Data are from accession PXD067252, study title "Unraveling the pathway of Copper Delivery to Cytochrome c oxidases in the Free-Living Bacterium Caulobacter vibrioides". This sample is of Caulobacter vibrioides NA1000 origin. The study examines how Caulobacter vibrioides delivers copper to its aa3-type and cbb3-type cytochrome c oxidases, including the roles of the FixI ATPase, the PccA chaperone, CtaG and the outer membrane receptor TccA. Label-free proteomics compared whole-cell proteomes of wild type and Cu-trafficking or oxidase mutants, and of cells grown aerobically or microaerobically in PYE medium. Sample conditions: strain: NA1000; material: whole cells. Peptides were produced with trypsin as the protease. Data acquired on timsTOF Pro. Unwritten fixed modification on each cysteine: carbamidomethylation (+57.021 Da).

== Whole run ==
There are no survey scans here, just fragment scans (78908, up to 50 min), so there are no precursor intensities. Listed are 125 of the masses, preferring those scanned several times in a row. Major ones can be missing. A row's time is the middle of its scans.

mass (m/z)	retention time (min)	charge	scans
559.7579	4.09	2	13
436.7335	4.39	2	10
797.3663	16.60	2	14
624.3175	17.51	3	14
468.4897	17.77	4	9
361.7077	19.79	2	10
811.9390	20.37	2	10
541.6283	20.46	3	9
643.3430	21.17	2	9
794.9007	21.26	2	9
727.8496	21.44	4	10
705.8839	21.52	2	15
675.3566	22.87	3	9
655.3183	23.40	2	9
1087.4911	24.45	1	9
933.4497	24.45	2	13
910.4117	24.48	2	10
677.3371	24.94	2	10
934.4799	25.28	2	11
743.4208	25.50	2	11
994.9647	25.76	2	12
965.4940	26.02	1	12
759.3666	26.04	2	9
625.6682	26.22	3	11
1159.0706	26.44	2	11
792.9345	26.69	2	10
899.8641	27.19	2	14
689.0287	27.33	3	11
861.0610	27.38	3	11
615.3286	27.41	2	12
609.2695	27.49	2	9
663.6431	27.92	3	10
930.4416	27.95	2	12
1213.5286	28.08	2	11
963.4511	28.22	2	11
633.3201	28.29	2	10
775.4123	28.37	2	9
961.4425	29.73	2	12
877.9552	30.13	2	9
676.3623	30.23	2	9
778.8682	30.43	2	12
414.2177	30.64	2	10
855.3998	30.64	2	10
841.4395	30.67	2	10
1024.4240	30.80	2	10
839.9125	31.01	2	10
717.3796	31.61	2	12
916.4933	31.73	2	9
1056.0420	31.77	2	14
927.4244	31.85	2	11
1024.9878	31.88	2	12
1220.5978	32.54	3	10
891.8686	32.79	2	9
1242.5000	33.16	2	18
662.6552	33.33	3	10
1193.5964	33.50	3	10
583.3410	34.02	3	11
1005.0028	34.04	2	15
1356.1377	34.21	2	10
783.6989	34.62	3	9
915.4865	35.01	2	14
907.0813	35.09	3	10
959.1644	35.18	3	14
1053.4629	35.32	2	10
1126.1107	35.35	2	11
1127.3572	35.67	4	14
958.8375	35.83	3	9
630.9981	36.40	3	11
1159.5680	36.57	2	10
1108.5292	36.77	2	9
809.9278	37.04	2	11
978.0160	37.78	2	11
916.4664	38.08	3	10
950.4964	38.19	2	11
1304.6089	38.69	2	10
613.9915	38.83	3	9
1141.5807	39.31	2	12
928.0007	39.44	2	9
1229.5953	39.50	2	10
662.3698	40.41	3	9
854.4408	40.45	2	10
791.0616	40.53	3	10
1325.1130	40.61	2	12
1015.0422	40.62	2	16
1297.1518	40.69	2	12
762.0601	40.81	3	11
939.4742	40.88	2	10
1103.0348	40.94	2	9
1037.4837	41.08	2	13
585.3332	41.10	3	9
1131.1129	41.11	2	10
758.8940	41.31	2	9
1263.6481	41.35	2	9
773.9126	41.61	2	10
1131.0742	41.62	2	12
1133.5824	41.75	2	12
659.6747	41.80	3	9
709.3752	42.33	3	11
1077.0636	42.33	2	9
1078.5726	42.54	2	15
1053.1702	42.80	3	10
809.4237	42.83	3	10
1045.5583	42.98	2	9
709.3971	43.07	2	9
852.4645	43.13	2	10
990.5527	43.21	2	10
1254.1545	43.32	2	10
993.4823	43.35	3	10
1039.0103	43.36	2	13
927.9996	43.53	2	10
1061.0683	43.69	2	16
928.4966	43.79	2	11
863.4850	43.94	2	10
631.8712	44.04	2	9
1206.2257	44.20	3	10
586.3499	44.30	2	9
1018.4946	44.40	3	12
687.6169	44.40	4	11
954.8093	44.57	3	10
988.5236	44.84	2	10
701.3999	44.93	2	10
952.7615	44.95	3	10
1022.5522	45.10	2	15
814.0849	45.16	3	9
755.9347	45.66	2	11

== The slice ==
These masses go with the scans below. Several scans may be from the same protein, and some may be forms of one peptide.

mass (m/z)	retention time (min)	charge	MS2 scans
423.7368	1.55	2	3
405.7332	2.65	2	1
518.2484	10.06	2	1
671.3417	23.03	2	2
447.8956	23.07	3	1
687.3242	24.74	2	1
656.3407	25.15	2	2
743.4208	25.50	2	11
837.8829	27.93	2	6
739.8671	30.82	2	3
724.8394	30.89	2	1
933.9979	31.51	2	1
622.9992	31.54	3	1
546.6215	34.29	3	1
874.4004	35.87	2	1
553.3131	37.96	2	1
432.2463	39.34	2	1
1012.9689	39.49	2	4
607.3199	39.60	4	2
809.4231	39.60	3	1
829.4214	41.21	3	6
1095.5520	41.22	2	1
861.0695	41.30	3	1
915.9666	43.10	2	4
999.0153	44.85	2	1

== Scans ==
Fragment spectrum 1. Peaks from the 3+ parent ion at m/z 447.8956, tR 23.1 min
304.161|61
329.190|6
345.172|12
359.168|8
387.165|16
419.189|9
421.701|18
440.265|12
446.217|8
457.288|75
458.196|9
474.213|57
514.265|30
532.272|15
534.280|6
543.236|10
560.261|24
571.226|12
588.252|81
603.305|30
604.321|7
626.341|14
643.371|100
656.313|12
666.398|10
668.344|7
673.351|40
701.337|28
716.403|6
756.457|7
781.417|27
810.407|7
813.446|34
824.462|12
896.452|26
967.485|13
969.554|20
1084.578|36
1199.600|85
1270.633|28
Putative peptide: AADDRPIALDER, confident
From: Oxidoreductase (CCNA_01178, A0A0H3C6N8)
Interpreted peaks: 1199.600 is y10, 304.161 is y2, 1084.578 is y9, 813.446 is y7, 603.305 is y5, 514.265 is y4-H2O, 1270.633 is y11, 969.554 is y8, 387.165 is int DDR, 532.272 is y4, 458.196 is int ADDR, 419.189 is y3, 810.407 is b8, 716.403 is y6, 534.280 is y9-NH3^2
Probable co-eluting peptide: RMGENLWGRPK (3+, m/z 448.57): 345.172 is b3, 457.288 is y4, 474.213 is b4, 588.252 is b5, 643.371 is y5, 701.337 is b6

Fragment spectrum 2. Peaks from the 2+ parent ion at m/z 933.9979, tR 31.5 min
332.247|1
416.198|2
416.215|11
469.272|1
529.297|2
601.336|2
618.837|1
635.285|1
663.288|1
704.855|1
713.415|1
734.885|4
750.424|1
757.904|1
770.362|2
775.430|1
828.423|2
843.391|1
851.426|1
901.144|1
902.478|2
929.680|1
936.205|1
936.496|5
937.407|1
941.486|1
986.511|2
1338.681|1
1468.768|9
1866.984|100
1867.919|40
Putative peptide: LVADPEKGESGALALPDGK, tentative
From: Non-motile and phage-resistance protein (pleC, P37894), if the peptide is right
Interpreted peaks: 1866.984 is p, 416.215 is y4, 1468.768 is y15, 734.885 is y15^2, 529.297 is y5, 1338.681 is b14, 713.415 is y7

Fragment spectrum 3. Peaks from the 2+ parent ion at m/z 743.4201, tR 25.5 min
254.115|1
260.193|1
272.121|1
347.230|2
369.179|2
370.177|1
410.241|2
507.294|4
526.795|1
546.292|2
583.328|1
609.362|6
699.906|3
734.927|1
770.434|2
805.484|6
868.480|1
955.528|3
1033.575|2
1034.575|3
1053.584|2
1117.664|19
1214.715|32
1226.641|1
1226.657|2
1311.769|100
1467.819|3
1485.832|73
Putative peptide: SSPPPSKPVYVSIK, confident
From: TonB accessory protein exbD (exbD, A0A0H3C9Q8)
Interpreted peaks: 1311.769 is y12, 1485.832 is p, 1214.715 is y11, 1117.664 is y10, 609.362 is y5, 805.484 is y7, 507.294 is int PPPSK, 699.906 is y13^2, 347.230 is y3, 410.241 is int PPSK, 369.179 is b4, 546.292 is int PVYVS, 1226.641 is b12, 272.121 is b3, 254.115 is b3-H2O, 260.193 is y2

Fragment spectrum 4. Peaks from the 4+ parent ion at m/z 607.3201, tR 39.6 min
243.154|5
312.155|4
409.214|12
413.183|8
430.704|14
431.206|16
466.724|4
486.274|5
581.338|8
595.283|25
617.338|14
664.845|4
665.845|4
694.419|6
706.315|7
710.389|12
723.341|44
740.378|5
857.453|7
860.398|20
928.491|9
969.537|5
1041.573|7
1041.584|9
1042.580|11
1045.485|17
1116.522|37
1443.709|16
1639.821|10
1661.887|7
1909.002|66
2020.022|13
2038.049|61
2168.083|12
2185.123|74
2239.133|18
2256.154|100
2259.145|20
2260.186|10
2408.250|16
Putative peptide: GLAFELRPVDLVANAHQGEAYR, confident
From: Maleylpyruvate isomerase (CCNA_03683, A0A0H3CFM6)
Interpreted peaks: 2256.154 is y20, 2185.123 is y19, 1909.002 is y17, 2038.049 is y18, 723.341 is y6, 1116.522 is y10, 595.283 is y5, 860.398 is y7, 2239.133 is y20-NH3, 1045.485 is y9, 1443.709 is y13, 430.704 is y7^2, 2020.022 is y18-H2O, 2168.083 is y19-NH3, 409.214 is y3, 1639.821 is y15, 706.315 is y6-NH3, 664.845 is y12^2, 312.155 is int PVD

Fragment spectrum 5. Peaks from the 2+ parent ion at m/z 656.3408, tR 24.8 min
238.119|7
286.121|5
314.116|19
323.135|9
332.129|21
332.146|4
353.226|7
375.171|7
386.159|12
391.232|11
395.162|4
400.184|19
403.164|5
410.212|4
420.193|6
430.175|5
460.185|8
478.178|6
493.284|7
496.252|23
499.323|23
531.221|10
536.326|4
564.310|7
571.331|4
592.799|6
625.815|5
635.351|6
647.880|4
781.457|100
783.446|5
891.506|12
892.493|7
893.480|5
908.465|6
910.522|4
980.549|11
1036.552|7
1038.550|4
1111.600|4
Putative peptide: EAMAQPGGAPLAAK, fairly confident
From: Non-motile and phage-resistance protein (pleC, P37894)
Interpreted peaks: 781.457 is y9, 499.323 is y5, 332.129 is b3, 314.116 is b3-H2O, 391.232 is y9^2, 980.549 is y11, 531.221 is b5, 892.493 is y10-NH3, 375.171 is a4, 403.164 is b4, 1111.600 is y12

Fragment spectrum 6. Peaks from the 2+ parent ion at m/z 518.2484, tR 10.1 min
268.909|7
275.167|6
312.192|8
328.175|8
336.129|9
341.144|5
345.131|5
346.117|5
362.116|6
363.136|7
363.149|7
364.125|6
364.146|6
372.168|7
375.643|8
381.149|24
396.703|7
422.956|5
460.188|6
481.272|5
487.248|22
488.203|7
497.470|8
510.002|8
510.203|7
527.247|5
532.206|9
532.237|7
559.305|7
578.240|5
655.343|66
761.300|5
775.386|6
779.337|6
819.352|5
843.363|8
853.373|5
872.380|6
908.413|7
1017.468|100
Putative peptide: QDHPAPDGAK, fairly confident
From: Non-motile and phage-resistance protein (pleC, P37894)
Interpreted peaks: 655.343 is y7, 381.149 is b3, 487.248 is y5, 532.206 is b5-NH3, 328.175 is y7^2, 396.703 is y8^2, 363.136 is b3-H2O, 364.125 is b3-NH3, 775.386 is y8-NH3, 460.188 is b4-H2O, 275.167 is y3, 341.144 is int APDG

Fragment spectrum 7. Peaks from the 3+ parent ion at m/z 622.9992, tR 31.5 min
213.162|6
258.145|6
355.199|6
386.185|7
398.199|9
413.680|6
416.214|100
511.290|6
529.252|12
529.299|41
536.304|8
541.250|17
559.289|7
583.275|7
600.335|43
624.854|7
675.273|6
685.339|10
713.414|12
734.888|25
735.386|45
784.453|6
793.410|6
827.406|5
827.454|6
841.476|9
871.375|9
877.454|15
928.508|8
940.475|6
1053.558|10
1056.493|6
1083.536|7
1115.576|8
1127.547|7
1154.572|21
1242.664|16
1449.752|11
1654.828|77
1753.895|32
Putative peptide: LVADPEKGESGALALPDGK, confident
From: Non-motile and phage-resistance protein (pleC, P37894)
Interpreted peaks: 416.214 is y4, 1654.828 is y17, 600.335 is y6, 529.299 is y5, 1753.895 is y18, 734.888 is y15^2, 1154.572 is b12, 1242.664 is y13, 877.454 is y18^2, 713.414 is y7, 841.476 is y9, 398.199 is y4-H2O, 928.508 is y10, 1083.536 is b11, 793.410 is b8-NH3, 355.199 is int PEK, 511.290 is y5-H2O, 213.162 is b2, 784.453 is y8, 258.145 is int EK

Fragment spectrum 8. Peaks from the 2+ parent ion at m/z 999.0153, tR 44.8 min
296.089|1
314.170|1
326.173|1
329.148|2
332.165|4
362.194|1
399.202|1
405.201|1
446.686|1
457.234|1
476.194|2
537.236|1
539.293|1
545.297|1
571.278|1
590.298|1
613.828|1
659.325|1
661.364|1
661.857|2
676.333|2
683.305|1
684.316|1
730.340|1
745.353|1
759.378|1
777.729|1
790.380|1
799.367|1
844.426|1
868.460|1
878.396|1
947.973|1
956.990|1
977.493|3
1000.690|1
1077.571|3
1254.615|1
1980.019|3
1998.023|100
Putative peptide: FNVDLSPFPALEAAAAHAR, tentative
From: Maleylpyruvate isomerase (CCNA_03683, A0A0H3CFM6), if the peptide is right
Interpreted peaks: 1077.571 is y11, 676.333 is b6, 539.293 is y11^2, 868.460 is y17^2, 571.278 is b5-H2O, 661.364 is y13^2

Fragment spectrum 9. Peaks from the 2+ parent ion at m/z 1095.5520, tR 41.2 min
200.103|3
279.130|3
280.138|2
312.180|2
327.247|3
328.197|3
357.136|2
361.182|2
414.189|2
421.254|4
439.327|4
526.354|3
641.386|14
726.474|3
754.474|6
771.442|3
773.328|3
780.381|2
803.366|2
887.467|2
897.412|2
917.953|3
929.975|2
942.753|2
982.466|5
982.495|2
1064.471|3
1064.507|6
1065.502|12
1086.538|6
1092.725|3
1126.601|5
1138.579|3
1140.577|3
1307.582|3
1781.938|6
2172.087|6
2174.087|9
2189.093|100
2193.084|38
Putative peptide: LIVLSDIENEPDDTQSFVR, fairly confident
From: Salicylate hydroxylase (CCNA_00539, A0A0H3C627)
Interpreted peaks: 641.386 is b6, 1086.538 is p-H2O^2, 754.474 is b7, 1064.507 is y9, 1126.601 is b10, 982.466 is y17^2, 439.327 is b4, 421.254 is y3, 726.474 is a7, 1307.582 is y11, 526.354 is b5

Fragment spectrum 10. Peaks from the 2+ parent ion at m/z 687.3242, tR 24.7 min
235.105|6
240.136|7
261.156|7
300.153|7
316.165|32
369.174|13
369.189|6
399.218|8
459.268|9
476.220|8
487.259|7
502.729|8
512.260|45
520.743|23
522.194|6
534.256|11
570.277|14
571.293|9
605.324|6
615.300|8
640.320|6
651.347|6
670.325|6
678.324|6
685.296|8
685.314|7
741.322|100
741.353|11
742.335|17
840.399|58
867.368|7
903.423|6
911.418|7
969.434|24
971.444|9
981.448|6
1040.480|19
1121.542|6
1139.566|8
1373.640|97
Putative peptide: FSVAEVGGDHAER, confident
From: Alpha-glucosidase (CCNA_02368, A0A0H3CAH1)
Interpreted peaks: 741.322 is y7, 1373.640 is p, 840.399 is y8, 512.260 is y4, 316.165 is b3-H2O, 969.434 is y9, 520.743 is y10^2, 1040.480 is y10, 570.277 is y11^2, 534.256 is b5, 476.220 is y9-H2O^2, 1139.566 is y11, 678.324 is p-H2O^2, 981.448 is b10-H2O, 235.105 is b2, 1121.542 is y11-H2O

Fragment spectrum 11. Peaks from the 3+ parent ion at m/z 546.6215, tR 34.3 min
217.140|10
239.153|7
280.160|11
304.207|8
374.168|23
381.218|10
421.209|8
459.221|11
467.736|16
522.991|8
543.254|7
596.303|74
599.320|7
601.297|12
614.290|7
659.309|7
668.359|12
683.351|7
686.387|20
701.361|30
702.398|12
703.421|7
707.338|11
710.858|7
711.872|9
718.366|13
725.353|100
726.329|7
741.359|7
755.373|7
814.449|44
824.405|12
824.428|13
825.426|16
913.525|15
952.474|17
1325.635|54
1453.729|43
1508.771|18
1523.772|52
Putative peptide: LAKPFEQVESQFSK, confident
From: Non-motile and phage-resistance protein (pleC, P37894)
Interpreted peaks: 725.353 is y6, 596.303 is y5, 1325.635 is y11, 814.449 is b7, 1453.729 is y12, 374.168 is int PFE, 686.387 is b6, 952.474 is y8, 467.736 is y8-H2O^2, 913.525 is b8, 718.366 is y12-H2O^2, 824.405 is y7, 601.297 is int PFEQV, 707.338 is y6-H2O, 381.218 is y3

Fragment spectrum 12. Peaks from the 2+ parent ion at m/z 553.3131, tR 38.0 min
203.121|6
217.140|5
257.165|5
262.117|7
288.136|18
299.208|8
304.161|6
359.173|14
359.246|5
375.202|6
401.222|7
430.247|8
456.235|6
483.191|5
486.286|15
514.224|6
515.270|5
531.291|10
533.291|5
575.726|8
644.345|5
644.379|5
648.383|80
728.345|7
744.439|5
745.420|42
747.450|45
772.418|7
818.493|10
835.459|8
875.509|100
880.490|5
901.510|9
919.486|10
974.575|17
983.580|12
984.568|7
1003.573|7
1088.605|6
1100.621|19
Putative peptide: MVGAVGVFAVR, confident
From: Organic solvent resistance transport system permease (CCNA_03809, A0A0H3CEF2)
Interpreted peaks: 875.509 is y9, 648.383 is y6, 747.450 is y7, 288.136 is b3, 974.575 is y10, 359.173 is b4, 818.493 is y8, 203.121 is a2, 375.202 is int GVFA, 257.165 is y2-NH3, 515.270 is b6

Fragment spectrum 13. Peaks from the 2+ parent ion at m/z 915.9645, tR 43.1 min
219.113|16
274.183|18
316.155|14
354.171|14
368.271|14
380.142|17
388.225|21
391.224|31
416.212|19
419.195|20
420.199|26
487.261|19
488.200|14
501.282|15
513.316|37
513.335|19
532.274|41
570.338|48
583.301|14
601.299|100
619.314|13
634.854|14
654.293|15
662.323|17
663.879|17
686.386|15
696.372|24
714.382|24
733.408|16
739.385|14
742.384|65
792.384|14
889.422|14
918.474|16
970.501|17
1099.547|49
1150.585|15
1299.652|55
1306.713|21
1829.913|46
Putative peptide: EAFALSIEDLGDGPAAVR, confident
From: Non-motile and phage-resistance protein (pleC, P37894)
Interpreted peaks: 601.299 is b6-H2O, 742.384 is y8, 1299.652 is y13, 1099.547 is y11, 570.338 is y6, 532.274 is b5, 513.316 is y5, 714.382 is b7-H2O, 419.195 is b4, 274.183 is y2, 970.501 is y10, 219.113 is int AF, 619.314 is b6

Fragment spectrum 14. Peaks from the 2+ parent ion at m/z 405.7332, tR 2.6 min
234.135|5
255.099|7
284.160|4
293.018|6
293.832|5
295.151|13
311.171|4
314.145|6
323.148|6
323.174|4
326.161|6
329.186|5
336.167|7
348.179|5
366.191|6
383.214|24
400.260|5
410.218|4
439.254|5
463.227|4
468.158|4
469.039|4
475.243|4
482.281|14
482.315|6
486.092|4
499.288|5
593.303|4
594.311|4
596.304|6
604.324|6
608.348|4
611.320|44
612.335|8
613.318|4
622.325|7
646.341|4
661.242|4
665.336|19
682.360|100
Putative peptide: KAEVAHR, confident
From: Non-motile and phage-resistance protein (pleC, P37894)
Interpreted peaks: 682.360 is y6, 611.320 is y5, 383.214 is y3, 665.336 is y6-NH3, 482.281 is y4, 295.151 is y2-NH3, 366.191 is y3-NH3, 329.186 is b3, 499.288 is b5, 311.171 is b3-H2O

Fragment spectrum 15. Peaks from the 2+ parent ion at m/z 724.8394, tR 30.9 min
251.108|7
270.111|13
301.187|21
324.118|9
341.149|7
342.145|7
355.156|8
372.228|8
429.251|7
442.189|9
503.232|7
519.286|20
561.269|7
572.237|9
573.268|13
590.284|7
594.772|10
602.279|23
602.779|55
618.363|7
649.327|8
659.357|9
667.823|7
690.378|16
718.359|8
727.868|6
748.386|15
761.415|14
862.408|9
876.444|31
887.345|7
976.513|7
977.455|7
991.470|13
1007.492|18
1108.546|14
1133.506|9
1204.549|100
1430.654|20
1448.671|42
Putative peptide: DPGATMDAAETTLR, fairly confident
From: Non-motile and phage-resistance protein (pleC, P37894)
Interpreted peaks: 1448.671 is p, 876.444 is y8, 1007.492 is y9, 690.378 is y6, 761.415 is y7, 1108.546 is y10, 270.111 is b3, 442.189 is b5, 372.228 is y3-NH3, 341.149 is b4, 590.284 is y11^2

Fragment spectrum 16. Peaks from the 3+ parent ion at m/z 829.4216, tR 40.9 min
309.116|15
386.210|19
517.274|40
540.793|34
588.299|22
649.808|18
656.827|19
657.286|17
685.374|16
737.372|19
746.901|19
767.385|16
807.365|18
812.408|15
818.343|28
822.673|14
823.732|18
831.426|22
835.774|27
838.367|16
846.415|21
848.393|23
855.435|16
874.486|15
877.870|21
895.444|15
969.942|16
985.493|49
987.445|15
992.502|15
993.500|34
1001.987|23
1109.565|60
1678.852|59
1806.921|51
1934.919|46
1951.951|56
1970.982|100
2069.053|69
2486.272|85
Putative peptide: GNVFVYQGEELGLPQAHVPFER, fairly confident
From: Alpha-glucosidase (CCNA_02368, A0A0H3CAH1)
Interpreted peaks: 2069.053 is y18, 1678.852 is y15, 1951.951 is y17-H2O, 1806.921 is y16, 985.493 is y17^2, 517.274 is b5, 540.793 is y9^2, 848.393 is b8-NH3, 831.426 is y15-NH3^2, 746.901 is y13^2, 823.732 is p-NH3^3, 855.435 is y7, 767.385 is y6-NH3, 895.444 is y16-NH3^2

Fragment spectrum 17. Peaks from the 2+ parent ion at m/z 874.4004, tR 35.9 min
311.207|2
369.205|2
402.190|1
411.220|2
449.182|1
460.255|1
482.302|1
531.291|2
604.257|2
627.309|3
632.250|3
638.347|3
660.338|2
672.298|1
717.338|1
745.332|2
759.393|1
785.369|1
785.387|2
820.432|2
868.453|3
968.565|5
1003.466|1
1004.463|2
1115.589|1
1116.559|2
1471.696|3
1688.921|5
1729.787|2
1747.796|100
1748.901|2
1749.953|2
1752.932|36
Putative peptide: FESMHLEDVAEDAVR, fairly confident
From: Non-motile and phage-resistance protein (pleC, P37894)
Interpreted peaks: 1747.796 is p, 1471.696 is y13, 632.250 is b5, 627.309 is y11^2, 660.338 is y6, 604.257 is a5, 1116.559 is y10, 745.332 is b6, 1004.463 is y9 13C, 1003.466 is y9, 460.255 is y4, 759.393 is y7, 717.338 is a6

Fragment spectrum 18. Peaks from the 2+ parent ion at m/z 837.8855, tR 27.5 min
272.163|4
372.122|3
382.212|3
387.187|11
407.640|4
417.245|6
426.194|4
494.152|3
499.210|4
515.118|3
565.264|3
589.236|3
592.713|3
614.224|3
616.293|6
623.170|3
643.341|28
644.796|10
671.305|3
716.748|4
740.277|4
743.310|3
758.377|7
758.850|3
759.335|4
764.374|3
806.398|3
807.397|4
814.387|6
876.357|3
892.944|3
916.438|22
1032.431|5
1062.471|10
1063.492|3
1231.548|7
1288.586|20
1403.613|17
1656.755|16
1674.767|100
Putative peptide: TGIDGPAM[Oxidation]TGDPELER, confident
From: Glutathione S-transferase (CCNA_00126, A0A0H3C2U3)
Interpreted peaks: 1674.767 is p, 643.341 is y5, 916.438 is y8, 1288.586 is y12, 1403.613 is y13, 387.187 is b4, 644.796 is y12^2, 758.377 is y6, 1231.548 is y11, 417.245 is y3, 616.293 is y11^2, 1032.431 is b11, 759.335 is b8, 272.163 is b3, 426.194 is b5-H2O, 758.850 is y14^2

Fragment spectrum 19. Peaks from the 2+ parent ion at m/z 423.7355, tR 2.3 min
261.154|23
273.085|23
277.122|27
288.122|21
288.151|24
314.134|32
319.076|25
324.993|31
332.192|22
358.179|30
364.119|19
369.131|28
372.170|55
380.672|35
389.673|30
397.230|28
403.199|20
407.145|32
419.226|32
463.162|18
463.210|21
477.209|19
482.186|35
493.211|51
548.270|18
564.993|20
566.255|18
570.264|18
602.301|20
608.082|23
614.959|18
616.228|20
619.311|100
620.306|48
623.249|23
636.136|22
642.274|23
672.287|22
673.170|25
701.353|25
Putative peptide: VKAESANK, confident
From: Non-motile and phage-resistance protein (pleC, P37894)
Interpreted peaks: 619.311 is y6, 419.226 is y4, 261.154 is y2, 332.192 is y3, 548.270 is y5

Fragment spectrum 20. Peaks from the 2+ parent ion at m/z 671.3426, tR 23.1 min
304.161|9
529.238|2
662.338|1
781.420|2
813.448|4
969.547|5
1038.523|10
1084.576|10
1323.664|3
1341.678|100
The same neutral mass as scan 1, in a different charge state and at about the same time. Shared peaks include scan 1's y2, y7, y8 and y9.
Putative peptide: AADDRPIALDER, fairly confident
From: Oxidoreductase (CCNA_01178, A0A0H3C6N8)
Interpreted peaks: 1341.678 is p, 1038.523 is b10, 1084.576 is y9, 304.161 is y2, 969.547 is y8, 813.448 is y7, 529.238 is b5, 662.338 is p-H2O^2

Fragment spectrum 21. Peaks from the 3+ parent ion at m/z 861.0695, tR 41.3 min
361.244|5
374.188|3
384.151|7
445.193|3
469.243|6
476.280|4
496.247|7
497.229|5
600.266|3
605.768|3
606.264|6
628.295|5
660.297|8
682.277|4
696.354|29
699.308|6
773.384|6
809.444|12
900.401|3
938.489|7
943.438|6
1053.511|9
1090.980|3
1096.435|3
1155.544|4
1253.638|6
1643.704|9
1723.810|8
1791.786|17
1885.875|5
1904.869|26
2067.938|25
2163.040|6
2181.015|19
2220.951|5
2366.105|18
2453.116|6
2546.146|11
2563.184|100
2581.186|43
Putative peptide: QSGQLYLGDNETSIDELGYDITK and a sodium ion in place of a proton (+21.982 Da), position not fixed by the fragments, fairly confident
From: TonB accessory protein exbD (exbD, A0A0H3C9Q8)
Interpreted peaks: 2581.186 is p, 696.354 is y6, 1904.869 is y17, 2067.938 is y18, 2181.015 is y19, 2366.105 is y21, 1791.786 is y16, 809.444 is y7, 1643.704 is b15, 1053.511 is y9, 660.297 is b6-NH3, 496.247 is b5-H2O, 938.489 is y8, 384.151 is b4-NH3, 773.384 is b7-NH3, 2453.116 is y22, 1253.638 is y11, 2163.040 is y19-H2O, 2220.951 is b20, 361.244 is y3, 497.229 is b5-NH3, 476.280 is y4, 445.193 is int SIDE

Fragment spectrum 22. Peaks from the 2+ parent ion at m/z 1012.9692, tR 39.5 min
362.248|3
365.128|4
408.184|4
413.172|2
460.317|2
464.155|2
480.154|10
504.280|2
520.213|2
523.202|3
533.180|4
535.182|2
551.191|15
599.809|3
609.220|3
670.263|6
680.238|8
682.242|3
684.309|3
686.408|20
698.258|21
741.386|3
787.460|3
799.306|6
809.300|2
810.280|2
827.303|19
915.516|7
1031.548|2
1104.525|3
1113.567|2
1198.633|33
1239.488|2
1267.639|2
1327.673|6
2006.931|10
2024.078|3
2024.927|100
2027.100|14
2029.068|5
Putative peptide: CGFDAFEPADGATPEVLTK, confident
From: Oxidoreductase (CCNA_01178, A0A0H3C6N8)
Interpreted peaks: 2024.927 is p, 1198.633 is y12, 698.258 is b6, 686.408 is y6, 827.303 is b7, 551.191 is b5, 480.154 is b4, 915.516 is y9, 799.306 is a7, 1327.673 is y13, 670.263 is a6, 365.128 is b3, 533.180 is b5-H2O, 787.460 is y7, 460.317 is y4, 809.300 is b7-H2O

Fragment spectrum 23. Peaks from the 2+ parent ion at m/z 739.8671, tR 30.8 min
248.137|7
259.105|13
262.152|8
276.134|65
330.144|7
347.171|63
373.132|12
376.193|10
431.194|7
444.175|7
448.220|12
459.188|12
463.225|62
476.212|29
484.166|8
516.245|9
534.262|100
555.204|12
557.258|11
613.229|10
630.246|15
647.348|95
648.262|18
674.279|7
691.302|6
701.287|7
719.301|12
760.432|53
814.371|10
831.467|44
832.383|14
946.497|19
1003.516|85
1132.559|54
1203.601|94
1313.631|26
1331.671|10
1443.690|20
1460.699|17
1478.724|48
Putative peptide: FQAEGDALLASNSR, confident
From: Oxidoreductase (CCNA_01178, A0A0H3C6N8)
Interpreted peaks: 534.262 is y5, 647.348 is y6, 1203.601 is y12, 1003.516 is y10, 276.134 is b2, 347.171 is b3, 463.225 is y4, 1132.559 is y11, 760.432 is y7, 1478.724 is p, 831.467 is y8, 476.212 is b4, 1313.631 is y13-H2O, 946.497 is y9, 648.262 is b6, 630.246 is b6-H2O, 832.383 is b8, 259.105 is b2-NH3, 459.188 is b4-NH3, 448.220 is a4, 719.301 is b7, 373.132 is int AEGD, 814.371 is b8-H2O, 376.193 is y3, 262.152 is y2, 248.137 is a2, 701.287 is b7-H2O, 330.144 is b3-NH3, 691.302 is a7

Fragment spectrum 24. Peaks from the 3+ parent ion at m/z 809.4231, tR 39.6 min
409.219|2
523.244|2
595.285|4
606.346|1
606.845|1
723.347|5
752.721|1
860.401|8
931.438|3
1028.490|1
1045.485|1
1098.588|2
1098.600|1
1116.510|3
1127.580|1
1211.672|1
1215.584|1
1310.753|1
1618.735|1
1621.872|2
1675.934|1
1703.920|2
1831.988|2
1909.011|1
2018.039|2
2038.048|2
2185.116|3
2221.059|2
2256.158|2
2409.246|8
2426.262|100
The same neutral mass as scan 4, in a different charge state and at about the same time. Shared peaks include that scan's y6, y7, y9, y10, y17, y18, y19 and y20.
Putative peptide: GLAFELRPVDLVANAHQGEAYR, confident
From: Maleylpyruvate isomerase (CCNA_03683, A0A0H3CFM6)
Interpreted peaks: 2426.262 is p, 860.401 is y7, 723.347 is y6, 595.285 is y5, 931.438 is y8, 1116.510 is y10, 2185.116 is y19, 1831.988 is b17, 1703.920 is b16, 2038.048 is y18, 2018.039 is b19, 523.244 is y9^2, 409.219 is y3, 2256.158 is y20, 1909.011 is y17, 606.845 is b11^2 13C, 1215.584 is y11, 1045.485 is y9, 1098.600 is b10, 1675.934 is a16, 752.721 is y20^3, 1211.672 is b11, 606.346 is b11^2, 1310.753 is b12

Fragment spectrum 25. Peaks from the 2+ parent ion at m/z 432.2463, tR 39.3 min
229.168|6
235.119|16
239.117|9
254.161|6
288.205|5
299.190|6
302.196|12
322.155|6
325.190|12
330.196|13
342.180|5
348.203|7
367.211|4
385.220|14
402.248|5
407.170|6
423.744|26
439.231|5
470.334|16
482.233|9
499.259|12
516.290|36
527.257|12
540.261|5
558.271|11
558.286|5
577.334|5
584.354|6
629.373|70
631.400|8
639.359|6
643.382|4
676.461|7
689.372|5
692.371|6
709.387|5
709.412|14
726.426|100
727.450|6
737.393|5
Putative peptide: HPLNNLR, confident
From: Maleylpyruvate isomerase (CCNA_03683, A0A0H3CFM6)
Interpreted peaks: 726.426 is y6, 629.373 is y5, 516.290 is y4, 235.119 is b2, 385.220 is y3-NH3, 330.196 is b3-H2O, 499.259 is y4-NH3, 325.190 is int PLN, 348.203 is b3, 439.231 is int PLNN, 288.205 is y2, 689.372 is b6, 342.180 is int LNN, 402.248 is y3

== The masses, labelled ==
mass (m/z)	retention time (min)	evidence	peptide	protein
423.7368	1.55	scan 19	VKAESANK	pleC
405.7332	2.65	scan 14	KAEVAHR	pleC
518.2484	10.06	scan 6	QDHPAPDGAK	pleC
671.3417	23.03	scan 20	AADDRPIALDER	Oxidoreductase (A0A0H3C6N8)
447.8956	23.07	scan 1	AADDRPIALDER	Oxidoreductase (A0A0H3C6N8)
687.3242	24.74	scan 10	FSVAEVGGDHAER	Alpha-glucosidase (A0A0H3CAH1)
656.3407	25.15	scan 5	EAMAQPGGAPLAAK	pleC
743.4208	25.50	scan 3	SSPPPSKPVYVSIK	exbD
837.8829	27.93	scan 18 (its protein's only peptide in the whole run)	TGIDGPAM[Oxidation]TGDPELER	Glutathione S-transferase (A0A0H3C2U3) (rests on one peptide)
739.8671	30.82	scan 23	FQAEGDALLASNSR	Oxidoreductase (A0A0H3C6N8)
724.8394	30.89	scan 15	DPGATMDAAETTLR	pleC
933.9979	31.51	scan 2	LVADPEKGESGALALPDGK (uncertain)	pleC, if the peptide is right
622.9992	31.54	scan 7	LVADPEKGESGALALPDGK	pleC
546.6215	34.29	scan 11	LAKPFEQVESQFSK	pleC
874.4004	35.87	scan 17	FESMHLEDVAEDAVR	pleC
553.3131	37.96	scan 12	MVGAVGVFAVR	Organic solvent resistance transport system permease (A0A0H3CEF2)
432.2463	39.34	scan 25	HPLNNLR	Maleylpyruvate isomerase (A0A0H3CFM6)
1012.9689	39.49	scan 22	CGFDAFEPADGATPEVLTK	Oxidoreductase (A0A0H3C6N8)
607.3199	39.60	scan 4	GLAFELRPVDLVANAHQGEAYR	Maleylpyruvate isomerase (A0A0H3CFM6)
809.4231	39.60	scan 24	GLAFELRPVDLVANAHQGEAYR	Maleylpyruvate isomerase (A0A0H3CFM6)
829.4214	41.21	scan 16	GNVFVYQGEELGLPQAHVPFER	Alpha-glucosidase (A0A0H3CAH1)
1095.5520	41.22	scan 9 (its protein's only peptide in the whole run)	LIVLSDIENEPDDTQSFVR	Salicylate hydroxylase (A0A0H3C627) (rests on one peptide)
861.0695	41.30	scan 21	QSGQLYLGDNETSIDELGYDITK with a sodium ion in place of a proton (+21.982 Da) (unlocalised)	exbD
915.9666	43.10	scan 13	EAFALSIEDLGDGPAAVR	pleC
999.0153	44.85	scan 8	FNVDLSPFPALEAAAAHAR (uncertain)	Maleylpyruvate isomerase (A0A0H3CFM6), if the peptide is right

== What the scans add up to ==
- Scans 1, 20, 22 and 23: 3 peptides of Oxidoreductase (CCNA_01178, A0A0H3C6N8). These scans cover residues 41-54, 125-143 and 155-166 of its 168 residues.
- Scans 3 and 21: 2 peptides of TonB accessory protein exbD (exbD, A0A0H3C9Q8). These scans cover residues 59-95 of its 144 residues.
- Scans 4, 24 and 25: 2 peptides of Maleylpyruvate isomerase (CCNA_03683, A0A0H3CFM6). These scans cover residues 25-46 and 106-112 of its 210 residues. Scan 8 may belong here too.
- Scans 5, 6, 7, 11, 13, 14, 15, 17 and 19: 9 peptides of Non-motile and phage-resistance protein (pleC, P37894). These scans cover residues 56-69, 98-111, 189-207, 224-241, 307-313, 508-517, 592-599, 675-689 and 774-787 of its 842 residues. Scan 2 may belong here too.
- Scans 10 and 16: 2 peptides of Alpha-glucosidase (CCNA_02368, A0A0H3CAH1). These scans cover residues 280-292 and 377-398 of its 547 residues.